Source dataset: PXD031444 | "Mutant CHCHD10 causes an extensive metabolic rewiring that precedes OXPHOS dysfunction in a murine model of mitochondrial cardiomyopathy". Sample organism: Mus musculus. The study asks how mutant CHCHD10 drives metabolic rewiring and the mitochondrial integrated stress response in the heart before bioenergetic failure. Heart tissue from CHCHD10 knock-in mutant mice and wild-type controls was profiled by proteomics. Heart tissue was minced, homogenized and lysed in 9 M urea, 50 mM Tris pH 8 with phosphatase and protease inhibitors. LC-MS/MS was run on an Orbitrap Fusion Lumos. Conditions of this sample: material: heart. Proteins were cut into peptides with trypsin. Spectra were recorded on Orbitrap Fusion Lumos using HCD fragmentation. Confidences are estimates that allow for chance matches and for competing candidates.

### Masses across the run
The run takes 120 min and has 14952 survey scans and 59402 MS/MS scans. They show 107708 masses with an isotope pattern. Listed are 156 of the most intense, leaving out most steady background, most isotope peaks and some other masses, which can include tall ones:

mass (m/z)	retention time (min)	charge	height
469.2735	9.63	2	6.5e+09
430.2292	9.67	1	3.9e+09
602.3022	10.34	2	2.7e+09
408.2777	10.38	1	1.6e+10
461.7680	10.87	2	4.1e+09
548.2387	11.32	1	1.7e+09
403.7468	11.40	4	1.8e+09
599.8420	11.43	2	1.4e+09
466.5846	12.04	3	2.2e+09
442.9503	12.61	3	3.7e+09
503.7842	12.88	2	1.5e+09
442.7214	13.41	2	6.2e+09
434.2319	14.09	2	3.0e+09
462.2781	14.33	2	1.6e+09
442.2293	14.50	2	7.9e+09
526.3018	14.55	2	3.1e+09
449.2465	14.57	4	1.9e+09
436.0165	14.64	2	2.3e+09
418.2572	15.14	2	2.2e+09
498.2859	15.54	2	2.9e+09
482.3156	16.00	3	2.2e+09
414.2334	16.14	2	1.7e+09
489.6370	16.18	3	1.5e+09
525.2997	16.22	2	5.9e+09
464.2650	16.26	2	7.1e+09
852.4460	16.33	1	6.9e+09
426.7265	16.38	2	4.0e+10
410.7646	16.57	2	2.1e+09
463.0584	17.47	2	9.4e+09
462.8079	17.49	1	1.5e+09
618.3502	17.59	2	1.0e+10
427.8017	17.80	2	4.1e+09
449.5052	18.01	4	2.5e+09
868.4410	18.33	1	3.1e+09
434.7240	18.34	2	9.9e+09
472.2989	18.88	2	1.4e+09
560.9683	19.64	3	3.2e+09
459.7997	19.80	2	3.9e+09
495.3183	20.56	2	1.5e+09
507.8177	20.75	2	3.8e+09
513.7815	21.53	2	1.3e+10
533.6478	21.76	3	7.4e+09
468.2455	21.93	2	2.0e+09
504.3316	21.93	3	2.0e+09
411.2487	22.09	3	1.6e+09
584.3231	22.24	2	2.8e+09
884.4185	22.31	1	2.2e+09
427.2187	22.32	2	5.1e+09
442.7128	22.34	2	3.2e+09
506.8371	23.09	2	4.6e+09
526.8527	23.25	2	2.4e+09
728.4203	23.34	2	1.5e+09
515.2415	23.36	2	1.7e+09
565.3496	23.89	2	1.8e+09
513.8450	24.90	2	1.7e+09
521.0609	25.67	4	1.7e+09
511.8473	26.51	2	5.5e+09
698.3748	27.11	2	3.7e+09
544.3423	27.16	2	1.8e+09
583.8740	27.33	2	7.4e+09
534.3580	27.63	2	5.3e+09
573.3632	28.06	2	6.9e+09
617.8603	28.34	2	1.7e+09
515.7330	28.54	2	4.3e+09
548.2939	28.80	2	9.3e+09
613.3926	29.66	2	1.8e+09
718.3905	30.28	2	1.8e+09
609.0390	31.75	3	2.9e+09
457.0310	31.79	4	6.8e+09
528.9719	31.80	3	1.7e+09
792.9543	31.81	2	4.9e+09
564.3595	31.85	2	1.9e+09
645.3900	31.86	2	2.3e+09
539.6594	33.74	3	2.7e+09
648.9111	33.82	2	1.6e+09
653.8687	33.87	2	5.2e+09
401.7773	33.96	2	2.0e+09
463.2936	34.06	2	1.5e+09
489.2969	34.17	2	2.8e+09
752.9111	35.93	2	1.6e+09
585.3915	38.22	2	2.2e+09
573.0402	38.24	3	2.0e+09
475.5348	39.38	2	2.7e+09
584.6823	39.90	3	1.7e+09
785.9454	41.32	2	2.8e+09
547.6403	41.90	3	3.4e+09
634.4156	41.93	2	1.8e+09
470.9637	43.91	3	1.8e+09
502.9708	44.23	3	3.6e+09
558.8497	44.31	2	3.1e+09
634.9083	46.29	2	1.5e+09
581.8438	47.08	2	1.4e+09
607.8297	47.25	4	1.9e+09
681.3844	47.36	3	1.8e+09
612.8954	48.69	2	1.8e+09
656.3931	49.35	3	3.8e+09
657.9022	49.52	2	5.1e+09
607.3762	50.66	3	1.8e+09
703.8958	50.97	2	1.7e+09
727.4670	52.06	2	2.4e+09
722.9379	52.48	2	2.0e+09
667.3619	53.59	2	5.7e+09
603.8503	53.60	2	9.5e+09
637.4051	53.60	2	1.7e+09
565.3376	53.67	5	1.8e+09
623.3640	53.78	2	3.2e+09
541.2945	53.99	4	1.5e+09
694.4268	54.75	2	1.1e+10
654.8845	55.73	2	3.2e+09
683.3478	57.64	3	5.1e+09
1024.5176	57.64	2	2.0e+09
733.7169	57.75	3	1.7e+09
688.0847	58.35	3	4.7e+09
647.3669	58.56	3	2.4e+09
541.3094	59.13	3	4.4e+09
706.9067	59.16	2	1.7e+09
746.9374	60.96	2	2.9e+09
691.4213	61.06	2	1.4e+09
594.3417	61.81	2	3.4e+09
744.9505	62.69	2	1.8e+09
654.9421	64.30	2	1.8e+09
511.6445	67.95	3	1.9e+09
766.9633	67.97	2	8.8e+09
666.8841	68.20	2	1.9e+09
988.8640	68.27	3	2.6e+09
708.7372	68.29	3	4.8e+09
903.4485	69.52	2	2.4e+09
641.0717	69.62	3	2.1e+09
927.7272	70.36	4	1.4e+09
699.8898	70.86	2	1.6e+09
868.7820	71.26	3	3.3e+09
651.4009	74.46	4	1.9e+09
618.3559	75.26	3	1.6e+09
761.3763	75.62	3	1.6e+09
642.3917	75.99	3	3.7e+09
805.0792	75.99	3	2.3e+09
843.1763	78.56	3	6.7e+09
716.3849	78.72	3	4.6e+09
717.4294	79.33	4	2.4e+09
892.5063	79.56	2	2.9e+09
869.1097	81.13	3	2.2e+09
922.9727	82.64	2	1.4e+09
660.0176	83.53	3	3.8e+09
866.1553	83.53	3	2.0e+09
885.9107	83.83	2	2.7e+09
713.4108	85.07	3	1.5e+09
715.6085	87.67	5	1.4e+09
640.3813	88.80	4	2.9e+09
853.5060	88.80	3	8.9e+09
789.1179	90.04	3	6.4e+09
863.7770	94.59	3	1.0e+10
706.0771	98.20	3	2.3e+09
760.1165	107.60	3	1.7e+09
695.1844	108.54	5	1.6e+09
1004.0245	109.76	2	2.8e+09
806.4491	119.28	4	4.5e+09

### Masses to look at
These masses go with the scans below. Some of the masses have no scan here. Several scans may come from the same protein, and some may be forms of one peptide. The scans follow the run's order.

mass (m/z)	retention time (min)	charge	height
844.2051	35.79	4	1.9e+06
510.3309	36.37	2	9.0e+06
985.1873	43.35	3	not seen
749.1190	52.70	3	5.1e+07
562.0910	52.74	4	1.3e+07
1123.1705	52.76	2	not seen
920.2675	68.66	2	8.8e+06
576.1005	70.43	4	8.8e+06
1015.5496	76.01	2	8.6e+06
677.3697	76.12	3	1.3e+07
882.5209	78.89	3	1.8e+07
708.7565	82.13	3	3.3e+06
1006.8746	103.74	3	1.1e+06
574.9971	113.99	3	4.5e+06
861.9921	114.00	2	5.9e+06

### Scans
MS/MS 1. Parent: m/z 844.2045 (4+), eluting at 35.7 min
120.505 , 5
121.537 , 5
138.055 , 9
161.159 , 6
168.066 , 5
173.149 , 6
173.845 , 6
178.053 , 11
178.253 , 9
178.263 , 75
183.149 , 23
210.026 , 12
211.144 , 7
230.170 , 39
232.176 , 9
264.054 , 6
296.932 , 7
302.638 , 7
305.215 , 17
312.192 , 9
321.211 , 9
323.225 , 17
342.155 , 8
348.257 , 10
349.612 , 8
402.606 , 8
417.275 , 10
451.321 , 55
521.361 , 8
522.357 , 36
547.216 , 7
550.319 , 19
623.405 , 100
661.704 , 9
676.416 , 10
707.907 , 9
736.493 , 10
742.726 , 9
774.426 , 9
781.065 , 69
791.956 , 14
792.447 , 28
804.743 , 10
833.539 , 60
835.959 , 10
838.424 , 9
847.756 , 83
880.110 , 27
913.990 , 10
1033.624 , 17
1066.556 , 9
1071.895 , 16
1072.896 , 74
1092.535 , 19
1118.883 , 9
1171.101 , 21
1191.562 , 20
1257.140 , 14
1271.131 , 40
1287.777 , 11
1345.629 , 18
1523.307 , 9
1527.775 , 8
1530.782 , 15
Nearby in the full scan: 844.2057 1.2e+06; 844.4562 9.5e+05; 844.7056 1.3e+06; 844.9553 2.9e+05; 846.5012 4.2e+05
Peptide: [TMTpro]-GSTIETEQK[TMTpro]EDRNEDAEPITAK[TMTpro]
ID confidence: 99%
Source protein: Protein enabled homolog (Enah, Q03173)
Fragment assignments:
PI-CO internal 183.149
PI internal 211.144
whole tag 305.215
PIT internal 312.192
y5(2+) 417.275
y1 451.321
y2 522.357
b3 550.319
y3 623.405
b12(3+) 661.704
y4 736.493
b14(3+) 742.726
y11(2+) 774.426
b15(3+) 781.065
b9(2+) 791.956
b5 792.447
b16(3+) 804.743
y5 833.539
b17(3+) 847.756
b18(3+) 880.110
b11(2+) 913.990
y7 1033.624
b15(2+) 1171.101
b17(2+) 1271.131

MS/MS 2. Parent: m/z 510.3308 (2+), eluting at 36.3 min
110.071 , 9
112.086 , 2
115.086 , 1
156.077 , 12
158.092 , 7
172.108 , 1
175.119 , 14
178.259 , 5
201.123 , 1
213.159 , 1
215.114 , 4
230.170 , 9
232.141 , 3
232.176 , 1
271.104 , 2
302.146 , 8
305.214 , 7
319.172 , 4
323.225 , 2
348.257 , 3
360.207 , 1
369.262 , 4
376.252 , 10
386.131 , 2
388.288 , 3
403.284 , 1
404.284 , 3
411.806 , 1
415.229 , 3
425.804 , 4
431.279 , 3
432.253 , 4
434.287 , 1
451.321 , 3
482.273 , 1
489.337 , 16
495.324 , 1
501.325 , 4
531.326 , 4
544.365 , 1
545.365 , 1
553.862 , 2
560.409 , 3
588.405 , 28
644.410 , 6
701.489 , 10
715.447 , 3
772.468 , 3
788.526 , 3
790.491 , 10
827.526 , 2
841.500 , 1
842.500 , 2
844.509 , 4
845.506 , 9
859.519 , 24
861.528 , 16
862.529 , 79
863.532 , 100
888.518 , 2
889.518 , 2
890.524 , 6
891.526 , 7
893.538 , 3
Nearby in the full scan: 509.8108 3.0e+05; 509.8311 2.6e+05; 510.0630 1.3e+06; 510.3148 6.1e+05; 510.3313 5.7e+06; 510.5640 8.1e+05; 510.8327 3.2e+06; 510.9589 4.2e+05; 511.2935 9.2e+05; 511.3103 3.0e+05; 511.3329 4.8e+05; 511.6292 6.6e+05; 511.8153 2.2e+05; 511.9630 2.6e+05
Peptide: [TMTpro]-ALVISGR
ID confidence: 99%
Source protein: Zinc finger CCCH domain-containing protein 15 (Zc3h15, Q3TIV5)
Fragment assignments:
R-NH3 immonium 112.086
y1-NH3 158.092
y1 175.119
y2-NH3 215.114
y2 232.141
y3-NH3 302.146
whole tag 305.214
y3 319.172
a1 348.257
b1 376.252
y4-NH3 415.229
y4 432.253
b2 489.337
p-H2O(2+) 501.325
y5 531.326
a3 560.409
b3 588.405
y6 644.410
b4 701.489
b5 788.526
b6-H2O 827.526

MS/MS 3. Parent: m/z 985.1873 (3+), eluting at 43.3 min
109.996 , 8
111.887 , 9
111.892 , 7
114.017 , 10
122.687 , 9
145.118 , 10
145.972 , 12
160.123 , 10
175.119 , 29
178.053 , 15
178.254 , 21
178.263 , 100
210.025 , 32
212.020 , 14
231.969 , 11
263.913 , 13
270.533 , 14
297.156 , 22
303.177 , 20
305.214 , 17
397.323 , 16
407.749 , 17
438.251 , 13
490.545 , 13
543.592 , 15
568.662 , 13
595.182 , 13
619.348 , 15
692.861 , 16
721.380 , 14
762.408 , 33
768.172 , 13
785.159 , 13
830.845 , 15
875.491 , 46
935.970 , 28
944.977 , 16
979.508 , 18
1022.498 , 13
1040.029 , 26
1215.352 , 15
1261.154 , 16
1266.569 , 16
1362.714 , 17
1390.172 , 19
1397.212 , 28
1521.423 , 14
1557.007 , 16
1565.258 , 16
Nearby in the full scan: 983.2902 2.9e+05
Peptide: [TMTpro]-QNSQLPAQVQNGPSQEELEIQRR
ID confidence: 90%
Source protein: Protein enabled homolog (Enah, Q03173)
Fragment assignments:
y1 175.119
PAQ internal 297.156
whole tag 305.214
y6(2+) 407.749
y11(2+) 692.861
y12(2+) 721.380
b4 762.408
b5 875.491
p-NH3(3+) 979.508
y18(2+) 1040.029
y22(2+) 1261.154

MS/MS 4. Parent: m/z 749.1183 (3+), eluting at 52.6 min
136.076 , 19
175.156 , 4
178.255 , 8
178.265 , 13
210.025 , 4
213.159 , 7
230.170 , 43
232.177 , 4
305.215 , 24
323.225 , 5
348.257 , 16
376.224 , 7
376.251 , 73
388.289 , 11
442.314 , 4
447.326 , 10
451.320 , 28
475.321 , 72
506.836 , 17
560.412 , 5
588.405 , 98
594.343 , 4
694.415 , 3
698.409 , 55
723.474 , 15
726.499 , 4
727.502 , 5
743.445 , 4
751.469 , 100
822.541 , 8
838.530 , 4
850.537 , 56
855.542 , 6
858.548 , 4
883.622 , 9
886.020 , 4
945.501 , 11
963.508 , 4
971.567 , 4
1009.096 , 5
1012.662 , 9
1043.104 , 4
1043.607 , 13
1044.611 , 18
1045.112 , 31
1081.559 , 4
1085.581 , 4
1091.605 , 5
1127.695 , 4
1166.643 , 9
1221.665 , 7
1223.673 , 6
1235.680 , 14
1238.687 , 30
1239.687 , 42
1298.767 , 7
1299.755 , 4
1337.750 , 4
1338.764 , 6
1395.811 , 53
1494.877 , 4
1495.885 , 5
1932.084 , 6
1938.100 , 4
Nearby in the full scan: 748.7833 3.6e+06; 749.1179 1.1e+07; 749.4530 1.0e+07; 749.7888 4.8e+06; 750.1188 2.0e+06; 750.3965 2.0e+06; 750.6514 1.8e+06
Peptide: [TMTpro]-AVLYVPGNDEK[TMTpro]K[TMTpro]
ID confidence: 99%
Source protein: Citramalyl-CoA lyase, mitochondrial (Clybl, Q8R4N0)
Fragment assignments:
Y immonium 136.076
VL internal 213.159
whole tag 305.215
a1 348.257
VLY internal 376.224
b1 376.251
y2(2+) 442.314
a2 447.326
y1 451.320
b2 475.321
y3(2+) 506.836
a3 560.412
b3 588.405
y7(2+) 698.409
a4 723.474
p-NH3(3+) 743.445
b4 751.469
a5 822.541
b5 850.537
y2 883.622
y10(2+) 886.020
PGNDEK[TMTpro] internal 945.501
y3 1012.662
y4 1127.695
y6 1298.767
y7 1395.811
y8 1494.877
y8 isotope 1495.885

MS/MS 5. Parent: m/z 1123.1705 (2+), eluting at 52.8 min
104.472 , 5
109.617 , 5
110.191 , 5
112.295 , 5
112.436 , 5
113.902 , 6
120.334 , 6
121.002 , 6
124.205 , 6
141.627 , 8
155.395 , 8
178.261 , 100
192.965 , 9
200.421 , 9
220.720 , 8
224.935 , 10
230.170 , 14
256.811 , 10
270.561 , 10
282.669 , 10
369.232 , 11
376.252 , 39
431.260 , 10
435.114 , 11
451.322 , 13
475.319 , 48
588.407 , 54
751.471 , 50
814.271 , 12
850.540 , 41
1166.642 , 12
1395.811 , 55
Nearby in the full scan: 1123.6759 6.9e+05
Same neutral mass as scan 4, in a different charge state and at about the same time. Shared peaks include scan 4's b1, b2, b3, b4, b5, y1 and y7.
Peptide: [TMTpro]-AVLYVPGNDEK[TMTpro]K[TMTpro]
ID confidence: 99%
Source protein: Citramalyl-CoA lyase, mitochondrial (Clybl, Q8R4N0)
Fragment assignments:
b1 376.252
y1 451.322
b2 475.319
b3 588.407
b4 751.471
b5 850.540
y7 1395.811

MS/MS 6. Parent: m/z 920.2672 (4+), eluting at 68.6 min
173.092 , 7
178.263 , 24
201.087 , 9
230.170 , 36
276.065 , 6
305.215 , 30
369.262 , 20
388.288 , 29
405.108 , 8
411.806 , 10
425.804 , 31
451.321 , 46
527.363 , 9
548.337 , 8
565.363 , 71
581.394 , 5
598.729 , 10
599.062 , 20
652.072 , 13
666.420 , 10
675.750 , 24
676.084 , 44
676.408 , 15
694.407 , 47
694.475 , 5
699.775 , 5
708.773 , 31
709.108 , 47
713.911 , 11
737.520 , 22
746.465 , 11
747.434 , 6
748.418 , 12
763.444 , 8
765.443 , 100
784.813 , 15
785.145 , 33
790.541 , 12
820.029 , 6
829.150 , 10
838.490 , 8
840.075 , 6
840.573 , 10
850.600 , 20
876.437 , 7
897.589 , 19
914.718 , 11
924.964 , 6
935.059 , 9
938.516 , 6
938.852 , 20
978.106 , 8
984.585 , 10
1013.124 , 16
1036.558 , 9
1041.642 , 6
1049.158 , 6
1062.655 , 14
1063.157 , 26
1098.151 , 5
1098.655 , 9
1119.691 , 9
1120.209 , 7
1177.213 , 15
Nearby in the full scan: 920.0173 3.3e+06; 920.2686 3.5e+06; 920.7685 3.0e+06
Peptide: [TMTpro]-K[TMTpro]IPSLK[TMTpro]VDC[Carbamidomethyl]AVLDC[Carbamidomethyl]EDGVAENK[TMTpro] at M+1
ID confidence: 99%
Source protein: Citramalyl-CoA lyase, mitochondrial (Clybl, Q8R4N0)
Fragment assignments:
AE-CO internal 173.092
AE internal 201.087
DC[Carbamidomethyl] internal 276.065
whole tag 305.215
b1(2+) 369.262
DC[Carbamidomethyl]E internal 405.108
b2(2+) 425.804
y1 451.321
b6(3+) 527.363
y2-NH3 548.337
y2 565.363
b8(3+) 598.729
b8(3+) isotope 599.062
b9(3+) 652.072
b10(3+) 675.750
b10(3+) isotope 676.084
y3 694.407
b11(3+) 708.773
b11(3+) isotope 709.108
b1 737.520
b12(3+) 746.465
y4-H2O 747.434
y4-NH3 748.418
y4 765.443
b13(3+) 784.813
b13(3+) isotope 785.145
b6(2+) 790.541
b7(2+) 840.075
b7(2+) isotope 840.573
b2 850.600
b8(2+) 897.589
b17(3+) 938.516
b17(3+) isotope 938.852
b10(2+) 1013.124
y7 1036.558
b11(2+) 1062.655
b11(2+) isotope 1063.157

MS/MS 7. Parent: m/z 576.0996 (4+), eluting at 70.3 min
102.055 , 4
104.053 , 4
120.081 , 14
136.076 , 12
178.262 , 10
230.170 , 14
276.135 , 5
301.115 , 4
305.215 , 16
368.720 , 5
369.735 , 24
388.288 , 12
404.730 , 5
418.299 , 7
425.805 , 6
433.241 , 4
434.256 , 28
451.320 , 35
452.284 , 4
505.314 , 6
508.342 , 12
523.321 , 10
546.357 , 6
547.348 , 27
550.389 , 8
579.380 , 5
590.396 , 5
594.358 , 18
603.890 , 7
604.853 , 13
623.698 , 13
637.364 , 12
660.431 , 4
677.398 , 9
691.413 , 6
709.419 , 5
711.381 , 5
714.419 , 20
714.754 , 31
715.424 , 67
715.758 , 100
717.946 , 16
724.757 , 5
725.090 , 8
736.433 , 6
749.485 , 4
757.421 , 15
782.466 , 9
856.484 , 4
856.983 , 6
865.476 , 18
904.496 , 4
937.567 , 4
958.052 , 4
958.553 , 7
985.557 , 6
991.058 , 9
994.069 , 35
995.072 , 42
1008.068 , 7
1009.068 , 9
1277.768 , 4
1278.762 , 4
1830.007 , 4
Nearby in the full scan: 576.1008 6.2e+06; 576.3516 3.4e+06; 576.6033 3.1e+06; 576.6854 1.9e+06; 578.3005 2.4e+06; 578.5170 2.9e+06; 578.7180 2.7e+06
Peptide: [TMTpro]-LK[TMTpro]QDILDEMRK[TMTpro]
ID confidence: 99%
Source protein: Protein enabled homolog (Enah, Q03173)
Fragment assignments:
E immonium 102.055
M immonium 104.053
whole tag 305.215
y3(2+) 369.735
b1 418.299
b2(2+) 425.805
y4(2+) 434.256
y1 451.320
b4(2+) 547.348
y2-NH3 590.396
b5(2+) 603.890
y7(2+) 604.853
b6(2+) 660.431
b7(2+) 717.946
b8(2+) 782.466
Probably co-isolated: [TMTpro]-FAAYFQQGDMESNGK[TMTpro]/4 at m/z 576.04, with y2 508.342, b2 523.321, b3 594.358, y4 709.419, b4 757.421, b5 904.496

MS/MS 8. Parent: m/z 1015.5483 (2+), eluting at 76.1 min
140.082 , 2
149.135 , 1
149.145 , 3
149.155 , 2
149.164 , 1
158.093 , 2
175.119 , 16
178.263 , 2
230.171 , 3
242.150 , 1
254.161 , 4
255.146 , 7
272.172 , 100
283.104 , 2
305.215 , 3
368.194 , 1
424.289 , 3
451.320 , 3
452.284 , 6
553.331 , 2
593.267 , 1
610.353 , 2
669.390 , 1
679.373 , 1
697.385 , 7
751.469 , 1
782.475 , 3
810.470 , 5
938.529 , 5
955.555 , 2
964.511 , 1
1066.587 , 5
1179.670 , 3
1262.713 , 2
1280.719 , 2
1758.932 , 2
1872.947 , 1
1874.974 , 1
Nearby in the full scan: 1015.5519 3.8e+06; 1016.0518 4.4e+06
Peptide: [TMTpro]-FTGSIQQLTIYSDPR
ID confidence: 99%
Source protein: Collagen alpha-1(XV) chain (Col15a1, O35206)
Fragment assignments:
y1-NH3 158.093
y1 175.119
IQ internal 242.150
y2-H2O 254.161
y2-NH3 255.146
y2 272.172
whole tag 305.215
a1 424.289
b1 452.284
b2 553.331
b3 610.353
a4 669.390
b4-H2O 679.373
b4 697.385
a5 782.475
b5 810.470
b6 938.529
y8 964.511
b7 1066.587
b8 1179.670
b9-H2O 1262.713
b9 1280.719
b13 1758.932

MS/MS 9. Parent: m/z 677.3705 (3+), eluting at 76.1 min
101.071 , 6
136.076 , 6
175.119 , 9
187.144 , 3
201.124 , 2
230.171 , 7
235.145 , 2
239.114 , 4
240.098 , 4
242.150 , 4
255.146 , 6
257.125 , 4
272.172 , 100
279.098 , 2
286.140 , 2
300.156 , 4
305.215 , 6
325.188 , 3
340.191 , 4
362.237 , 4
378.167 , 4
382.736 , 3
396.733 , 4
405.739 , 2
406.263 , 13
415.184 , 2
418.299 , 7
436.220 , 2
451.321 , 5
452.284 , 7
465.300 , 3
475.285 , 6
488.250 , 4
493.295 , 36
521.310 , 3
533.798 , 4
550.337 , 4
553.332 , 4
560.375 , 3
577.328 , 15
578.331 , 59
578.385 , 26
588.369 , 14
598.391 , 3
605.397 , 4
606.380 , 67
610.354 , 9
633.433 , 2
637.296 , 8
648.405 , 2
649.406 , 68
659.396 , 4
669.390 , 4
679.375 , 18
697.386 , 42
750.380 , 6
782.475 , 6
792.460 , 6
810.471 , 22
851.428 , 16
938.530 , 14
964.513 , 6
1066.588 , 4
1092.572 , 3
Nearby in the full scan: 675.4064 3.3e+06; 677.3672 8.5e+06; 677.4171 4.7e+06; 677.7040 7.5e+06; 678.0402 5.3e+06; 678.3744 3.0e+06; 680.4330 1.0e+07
Same neutral mass as scan 8, at another charge and at about the same time. Shared peaks include that scan's b3, b4, b5, b6, b7, y1, y2 and y8.
Peptide: [TMTpro]-FTGSIQQLTIYSDPR
ID confidence: 99%
Source protein: Collagen alpha-1(XV) chain (Col15a1, O35206)
Fragment assignments:
Q immonium 101.071
Y immonium 136.076
y1 175.119
y2-NH3 255.146
y2 272.172
whole tag 305.215
b1 452.284
b2 553.332
b3 610.354
y5 637.296
a4 669.390
b4-H2O 679.375
b4 697.386
y6 750.380
a5 782.475
b5-H2O 792.460
b5 810.471
y7 851.428
b6 938.530
y8 964.513
b7 1066.588
y9 1092.572

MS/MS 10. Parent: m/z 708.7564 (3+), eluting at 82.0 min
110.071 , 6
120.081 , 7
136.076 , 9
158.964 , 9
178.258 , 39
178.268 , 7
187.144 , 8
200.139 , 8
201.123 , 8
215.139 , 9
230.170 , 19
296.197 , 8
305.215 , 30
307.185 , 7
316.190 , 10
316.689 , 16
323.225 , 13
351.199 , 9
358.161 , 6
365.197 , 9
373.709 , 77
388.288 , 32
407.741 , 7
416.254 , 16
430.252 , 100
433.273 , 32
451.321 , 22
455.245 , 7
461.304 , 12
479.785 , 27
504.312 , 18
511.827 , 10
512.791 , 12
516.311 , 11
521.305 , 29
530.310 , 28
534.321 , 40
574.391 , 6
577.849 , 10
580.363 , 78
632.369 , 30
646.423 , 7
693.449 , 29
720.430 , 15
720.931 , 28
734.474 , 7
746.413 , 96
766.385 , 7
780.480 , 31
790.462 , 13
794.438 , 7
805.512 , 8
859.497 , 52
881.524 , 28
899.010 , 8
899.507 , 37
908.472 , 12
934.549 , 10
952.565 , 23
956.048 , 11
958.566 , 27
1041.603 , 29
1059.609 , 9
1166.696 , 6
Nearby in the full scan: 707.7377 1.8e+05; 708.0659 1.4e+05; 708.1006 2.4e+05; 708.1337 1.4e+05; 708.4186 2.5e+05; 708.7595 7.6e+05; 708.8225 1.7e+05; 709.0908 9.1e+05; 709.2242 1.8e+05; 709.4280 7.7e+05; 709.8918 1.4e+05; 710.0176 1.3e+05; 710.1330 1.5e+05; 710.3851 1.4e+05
Peptide: [TMTpro]-QAQNIVTLATSIK[TMTpro]E
ID confidence: 99%
Source protein: Citramalyl-CoA lyase, mitochondrial (Clybl, Q8R4N0)
Fragment assignments:
whole tag 305.215
b1 433.273
b2 504.312
y2 580.363
b3 632.369
y3 693.449
TSIK[TMTpro] internal 734.474
b4 746.413
y4 780.480
b5 859.497
y5 881.524
y6-H2O 934.549
y6 952.565
b6 958.566
b7-H2O 1041.603
b7 1059.609
y8 1166.696

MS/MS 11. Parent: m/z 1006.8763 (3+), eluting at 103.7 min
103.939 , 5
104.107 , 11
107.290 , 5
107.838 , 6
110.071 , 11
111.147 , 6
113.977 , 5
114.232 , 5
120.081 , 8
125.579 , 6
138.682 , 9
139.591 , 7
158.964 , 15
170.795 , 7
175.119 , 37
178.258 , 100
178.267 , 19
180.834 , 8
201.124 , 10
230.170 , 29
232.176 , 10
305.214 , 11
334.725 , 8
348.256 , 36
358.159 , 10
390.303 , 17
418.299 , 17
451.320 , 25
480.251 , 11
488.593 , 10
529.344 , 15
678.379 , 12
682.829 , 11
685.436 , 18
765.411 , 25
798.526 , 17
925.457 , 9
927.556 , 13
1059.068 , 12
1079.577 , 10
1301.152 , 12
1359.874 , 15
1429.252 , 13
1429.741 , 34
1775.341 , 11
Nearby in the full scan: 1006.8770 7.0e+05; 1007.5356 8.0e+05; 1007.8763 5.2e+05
Peptide: [TMTpro]-LMESHGFEEYMK[TMTpro]ELGVGLALR at M+1
ID confidence: 99%
Source protein: Fatty acid-binding protein 5 (Fabp5, Q05816)
Fragment assignments:
H immonium 110.071
F immonium 120.081
y1 175.119
whole tag 305.214
a1 390.303
b1 418.299
b6(2+) 480.251
y5 529.344
b3 678.379
b9(2+) 682.829
y7 685.436
b4 765.411
y8 798.526
y9 927.556
y10 1359.874

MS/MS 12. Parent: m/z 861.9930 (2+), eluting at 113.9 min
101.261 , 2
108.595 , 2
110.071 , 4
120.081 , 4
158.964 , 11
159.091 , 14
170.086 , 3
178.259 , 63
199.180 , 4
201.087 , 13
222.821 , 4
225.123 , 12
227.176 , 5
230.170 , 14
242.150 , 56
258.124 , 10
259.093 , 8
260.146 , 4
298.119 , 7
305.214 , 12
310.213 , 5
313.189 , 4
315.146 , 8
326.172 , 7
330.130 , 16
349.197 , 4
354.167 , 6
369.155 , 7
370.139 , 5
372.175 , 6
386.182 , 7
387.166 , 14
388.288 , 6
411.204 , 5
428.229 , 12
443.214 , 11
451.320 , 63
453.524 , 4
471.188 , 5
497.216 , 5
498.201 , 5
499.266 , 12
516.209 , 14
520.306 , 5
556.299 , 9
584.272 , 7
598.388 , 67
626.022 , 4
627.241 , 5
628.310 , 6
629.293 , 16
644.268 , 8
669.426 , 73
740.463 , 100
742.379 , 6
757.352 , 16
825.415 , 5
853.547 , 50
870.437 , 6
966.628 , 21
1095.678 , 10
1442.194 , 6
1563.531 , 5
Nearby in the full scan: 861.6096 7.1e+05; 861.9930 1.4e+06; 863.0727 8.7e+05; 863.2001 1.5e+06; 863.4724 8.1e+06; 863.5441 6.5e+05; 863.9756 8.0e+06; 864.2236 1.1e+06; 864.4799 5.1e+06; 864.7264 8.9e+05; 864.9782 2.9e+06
Peptide: IQWAEELIAAFK[TMTpro]
ID confidence: 99%
Source protein: Citramalyl-CoA lyase, mitochondrial (Clybl, Q8R4N0)
Fragment assignments:
F immonium 120.081
W immonium 159.091
LI-CO internal 199.180
AE internal 201.087
b2-NH3 225.123
LI internal 227.176
b2 242.150
WA internal 258.124
EE internal 259.093
whole tag 305.214
QW internal 315.146
AEE internal 330.130
EEL-H2O internal 354.167
WAE-H2O internal 369.155
EEL internal 372.175
QWA internal 386.182
WAE internal 387.166
b3-NH3 411.204
b3 428.229
AEEL internal 443.214
y1 451.320
b4 499.266
WAEE internal 516.209
y2 598.388
b5 628.310
y3 669.426
y4 740.463
b6 757.352
y5 853.547
b7 870.437
y6 966.628
y7 1095.678

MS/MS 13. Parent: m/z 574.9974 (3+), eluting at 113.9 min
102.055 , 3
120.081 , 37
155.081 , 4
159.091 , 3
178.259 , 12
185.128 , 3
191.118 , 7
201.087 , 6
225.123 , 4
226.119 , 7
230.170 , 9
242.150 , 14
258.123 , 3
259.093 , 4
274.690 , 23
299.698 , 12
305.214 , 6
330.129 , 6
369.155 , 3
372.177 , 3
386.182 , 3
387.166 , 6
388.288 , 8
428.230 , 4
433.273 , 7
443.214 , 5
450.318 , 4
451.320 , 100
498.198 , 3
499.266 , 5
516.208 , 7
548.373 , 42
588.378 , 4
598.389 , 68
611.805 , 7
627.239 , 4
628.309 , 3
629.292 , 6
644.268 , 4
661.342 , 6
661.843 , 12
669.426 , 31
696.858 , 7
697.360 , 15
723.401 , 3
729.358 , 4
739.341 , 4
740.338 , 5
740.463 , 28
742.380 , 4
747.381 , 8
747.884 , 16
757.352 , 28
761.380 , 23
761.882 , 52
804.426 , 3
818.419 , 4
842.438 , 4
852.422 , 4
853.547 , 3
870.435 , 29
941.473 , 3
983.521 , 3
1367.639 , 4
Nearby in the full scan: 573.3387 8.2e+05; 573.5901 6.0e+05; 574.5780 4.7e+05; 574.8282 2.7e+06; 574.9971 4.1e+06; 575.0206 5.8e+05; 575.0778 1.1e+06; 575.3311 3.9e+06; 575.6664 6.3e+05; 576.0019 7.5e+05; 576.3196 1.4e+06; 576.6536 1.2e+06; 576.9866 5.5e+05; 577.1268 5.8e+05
Same neutral mass as scan 12, in a different charge state and at about the same time. Shared peaks include that scan's b5, b6, b7, y1, y2, y3, y4 and y5.
Peptide: IQWAEELIAAFK[TMTpro]
ID confidence: 99%
Source protein: Citramalyl-CoA lyase, mitochondrial (Clybl, Q8R4N0)
Fragment assignments:
E immonium 102.055
F immonium 120.081
W immonium 159.091
IA internal 185.128
AE internal 201.087
b2-NH3 225.123
b2 242.150
WA internal 258.123
EE internal 259.093
y2(2+) 299.698
whole tag 305.214
AEE internal 330.129
WAE-H2O internal 369.155
EEL internal 372.177
QWA internal 386.182
WAE internal 387.166
b3 428.230
AEEL internal 443.214
y1 451.320
b4 499.266
WAEE internal 516.208
y2 598.389
b5 628.309
y3 669.426
a6 729.358
b6-H2O 739.341
y4 740.463
b6 757.352
a7 842.438
b7-H2O 852.422
y5 853.547
b7 870.435
b8 983.521

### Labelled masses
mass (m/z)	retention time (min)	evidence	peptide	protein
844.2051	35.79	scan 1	[TMTpro]-GSTIETEQK[TMTpro]EDRNEDAEPITAK[TMTpro]	Enah
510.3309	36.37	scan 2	[TMTpro]-ALVISGR	Zc3h15
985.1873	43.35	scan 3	[TMTpro]-QNSQLPAQVQNGPSQEELEIQRR	Enah
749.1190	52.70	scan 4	[TMTpro]-AVLYVPGNDEK[TMTpro]K[TMTpro]	Clybl
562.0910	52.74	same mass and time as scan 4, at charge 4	[TMTpro]-AVLYVPGNDEK[TMTpro]K[TMTpro]	Clybl
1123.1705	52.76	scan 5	[TMTpro]-AVLYVPGNDEK[TMTpro]K[TMTpro]	Clybl
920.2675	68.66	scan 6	[TMTpro]-K[TMTpro]IPSLK[TMTpro]VDC[Carbamidomethyl]AVLDC[Carbamidomethyl]EDGVAENK[TMTpro] at M+1	Clybl
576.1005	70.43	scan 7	[TMTpro]-LK[TMTpro]QDILDEMRK[TMTpro]	Enah
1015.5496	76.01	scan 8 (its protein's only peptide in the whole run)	[TMTpro]-FTGSIQQLTIYSDPR	Col15a1 (rests on one peptide)
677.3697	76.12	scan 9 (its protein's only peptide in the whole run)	[TMTpro]-FTGSIQQLTIYSDPR	Col15a1 (rests on one peptide)
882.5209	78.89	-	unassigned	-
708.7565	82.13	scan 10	[TMTpro]-QAQNIVTLATSIK[TMTpro]E	Clybl
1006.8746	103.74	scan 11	[TMTpro]-LMESHGFEEYMK[TMTpro]ELGVGLALR at M+1	Fabp5
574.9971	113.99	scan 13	IQWAEELIAAFK[TMTpro]	Clybl
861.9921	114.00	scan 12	IQWAEELIAAFK[TMTpro]	Clybl

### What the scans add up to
- Scans 1, 3 and 7: 3 peptides of Protein enabled homolog (Enah, Q03173). These scans cover residues 142-164, 694-715 and 769-779 of its 802 residues.
- Scans 4, 5, 6, 10, 12 and 13: 4 peptides of Citramalyl-CoA lyase, mitochondrial (Clybl, Q8R4N0). These scans cover residues 45-56, 59-80, 289-300 and 324-337 of its 338 residues.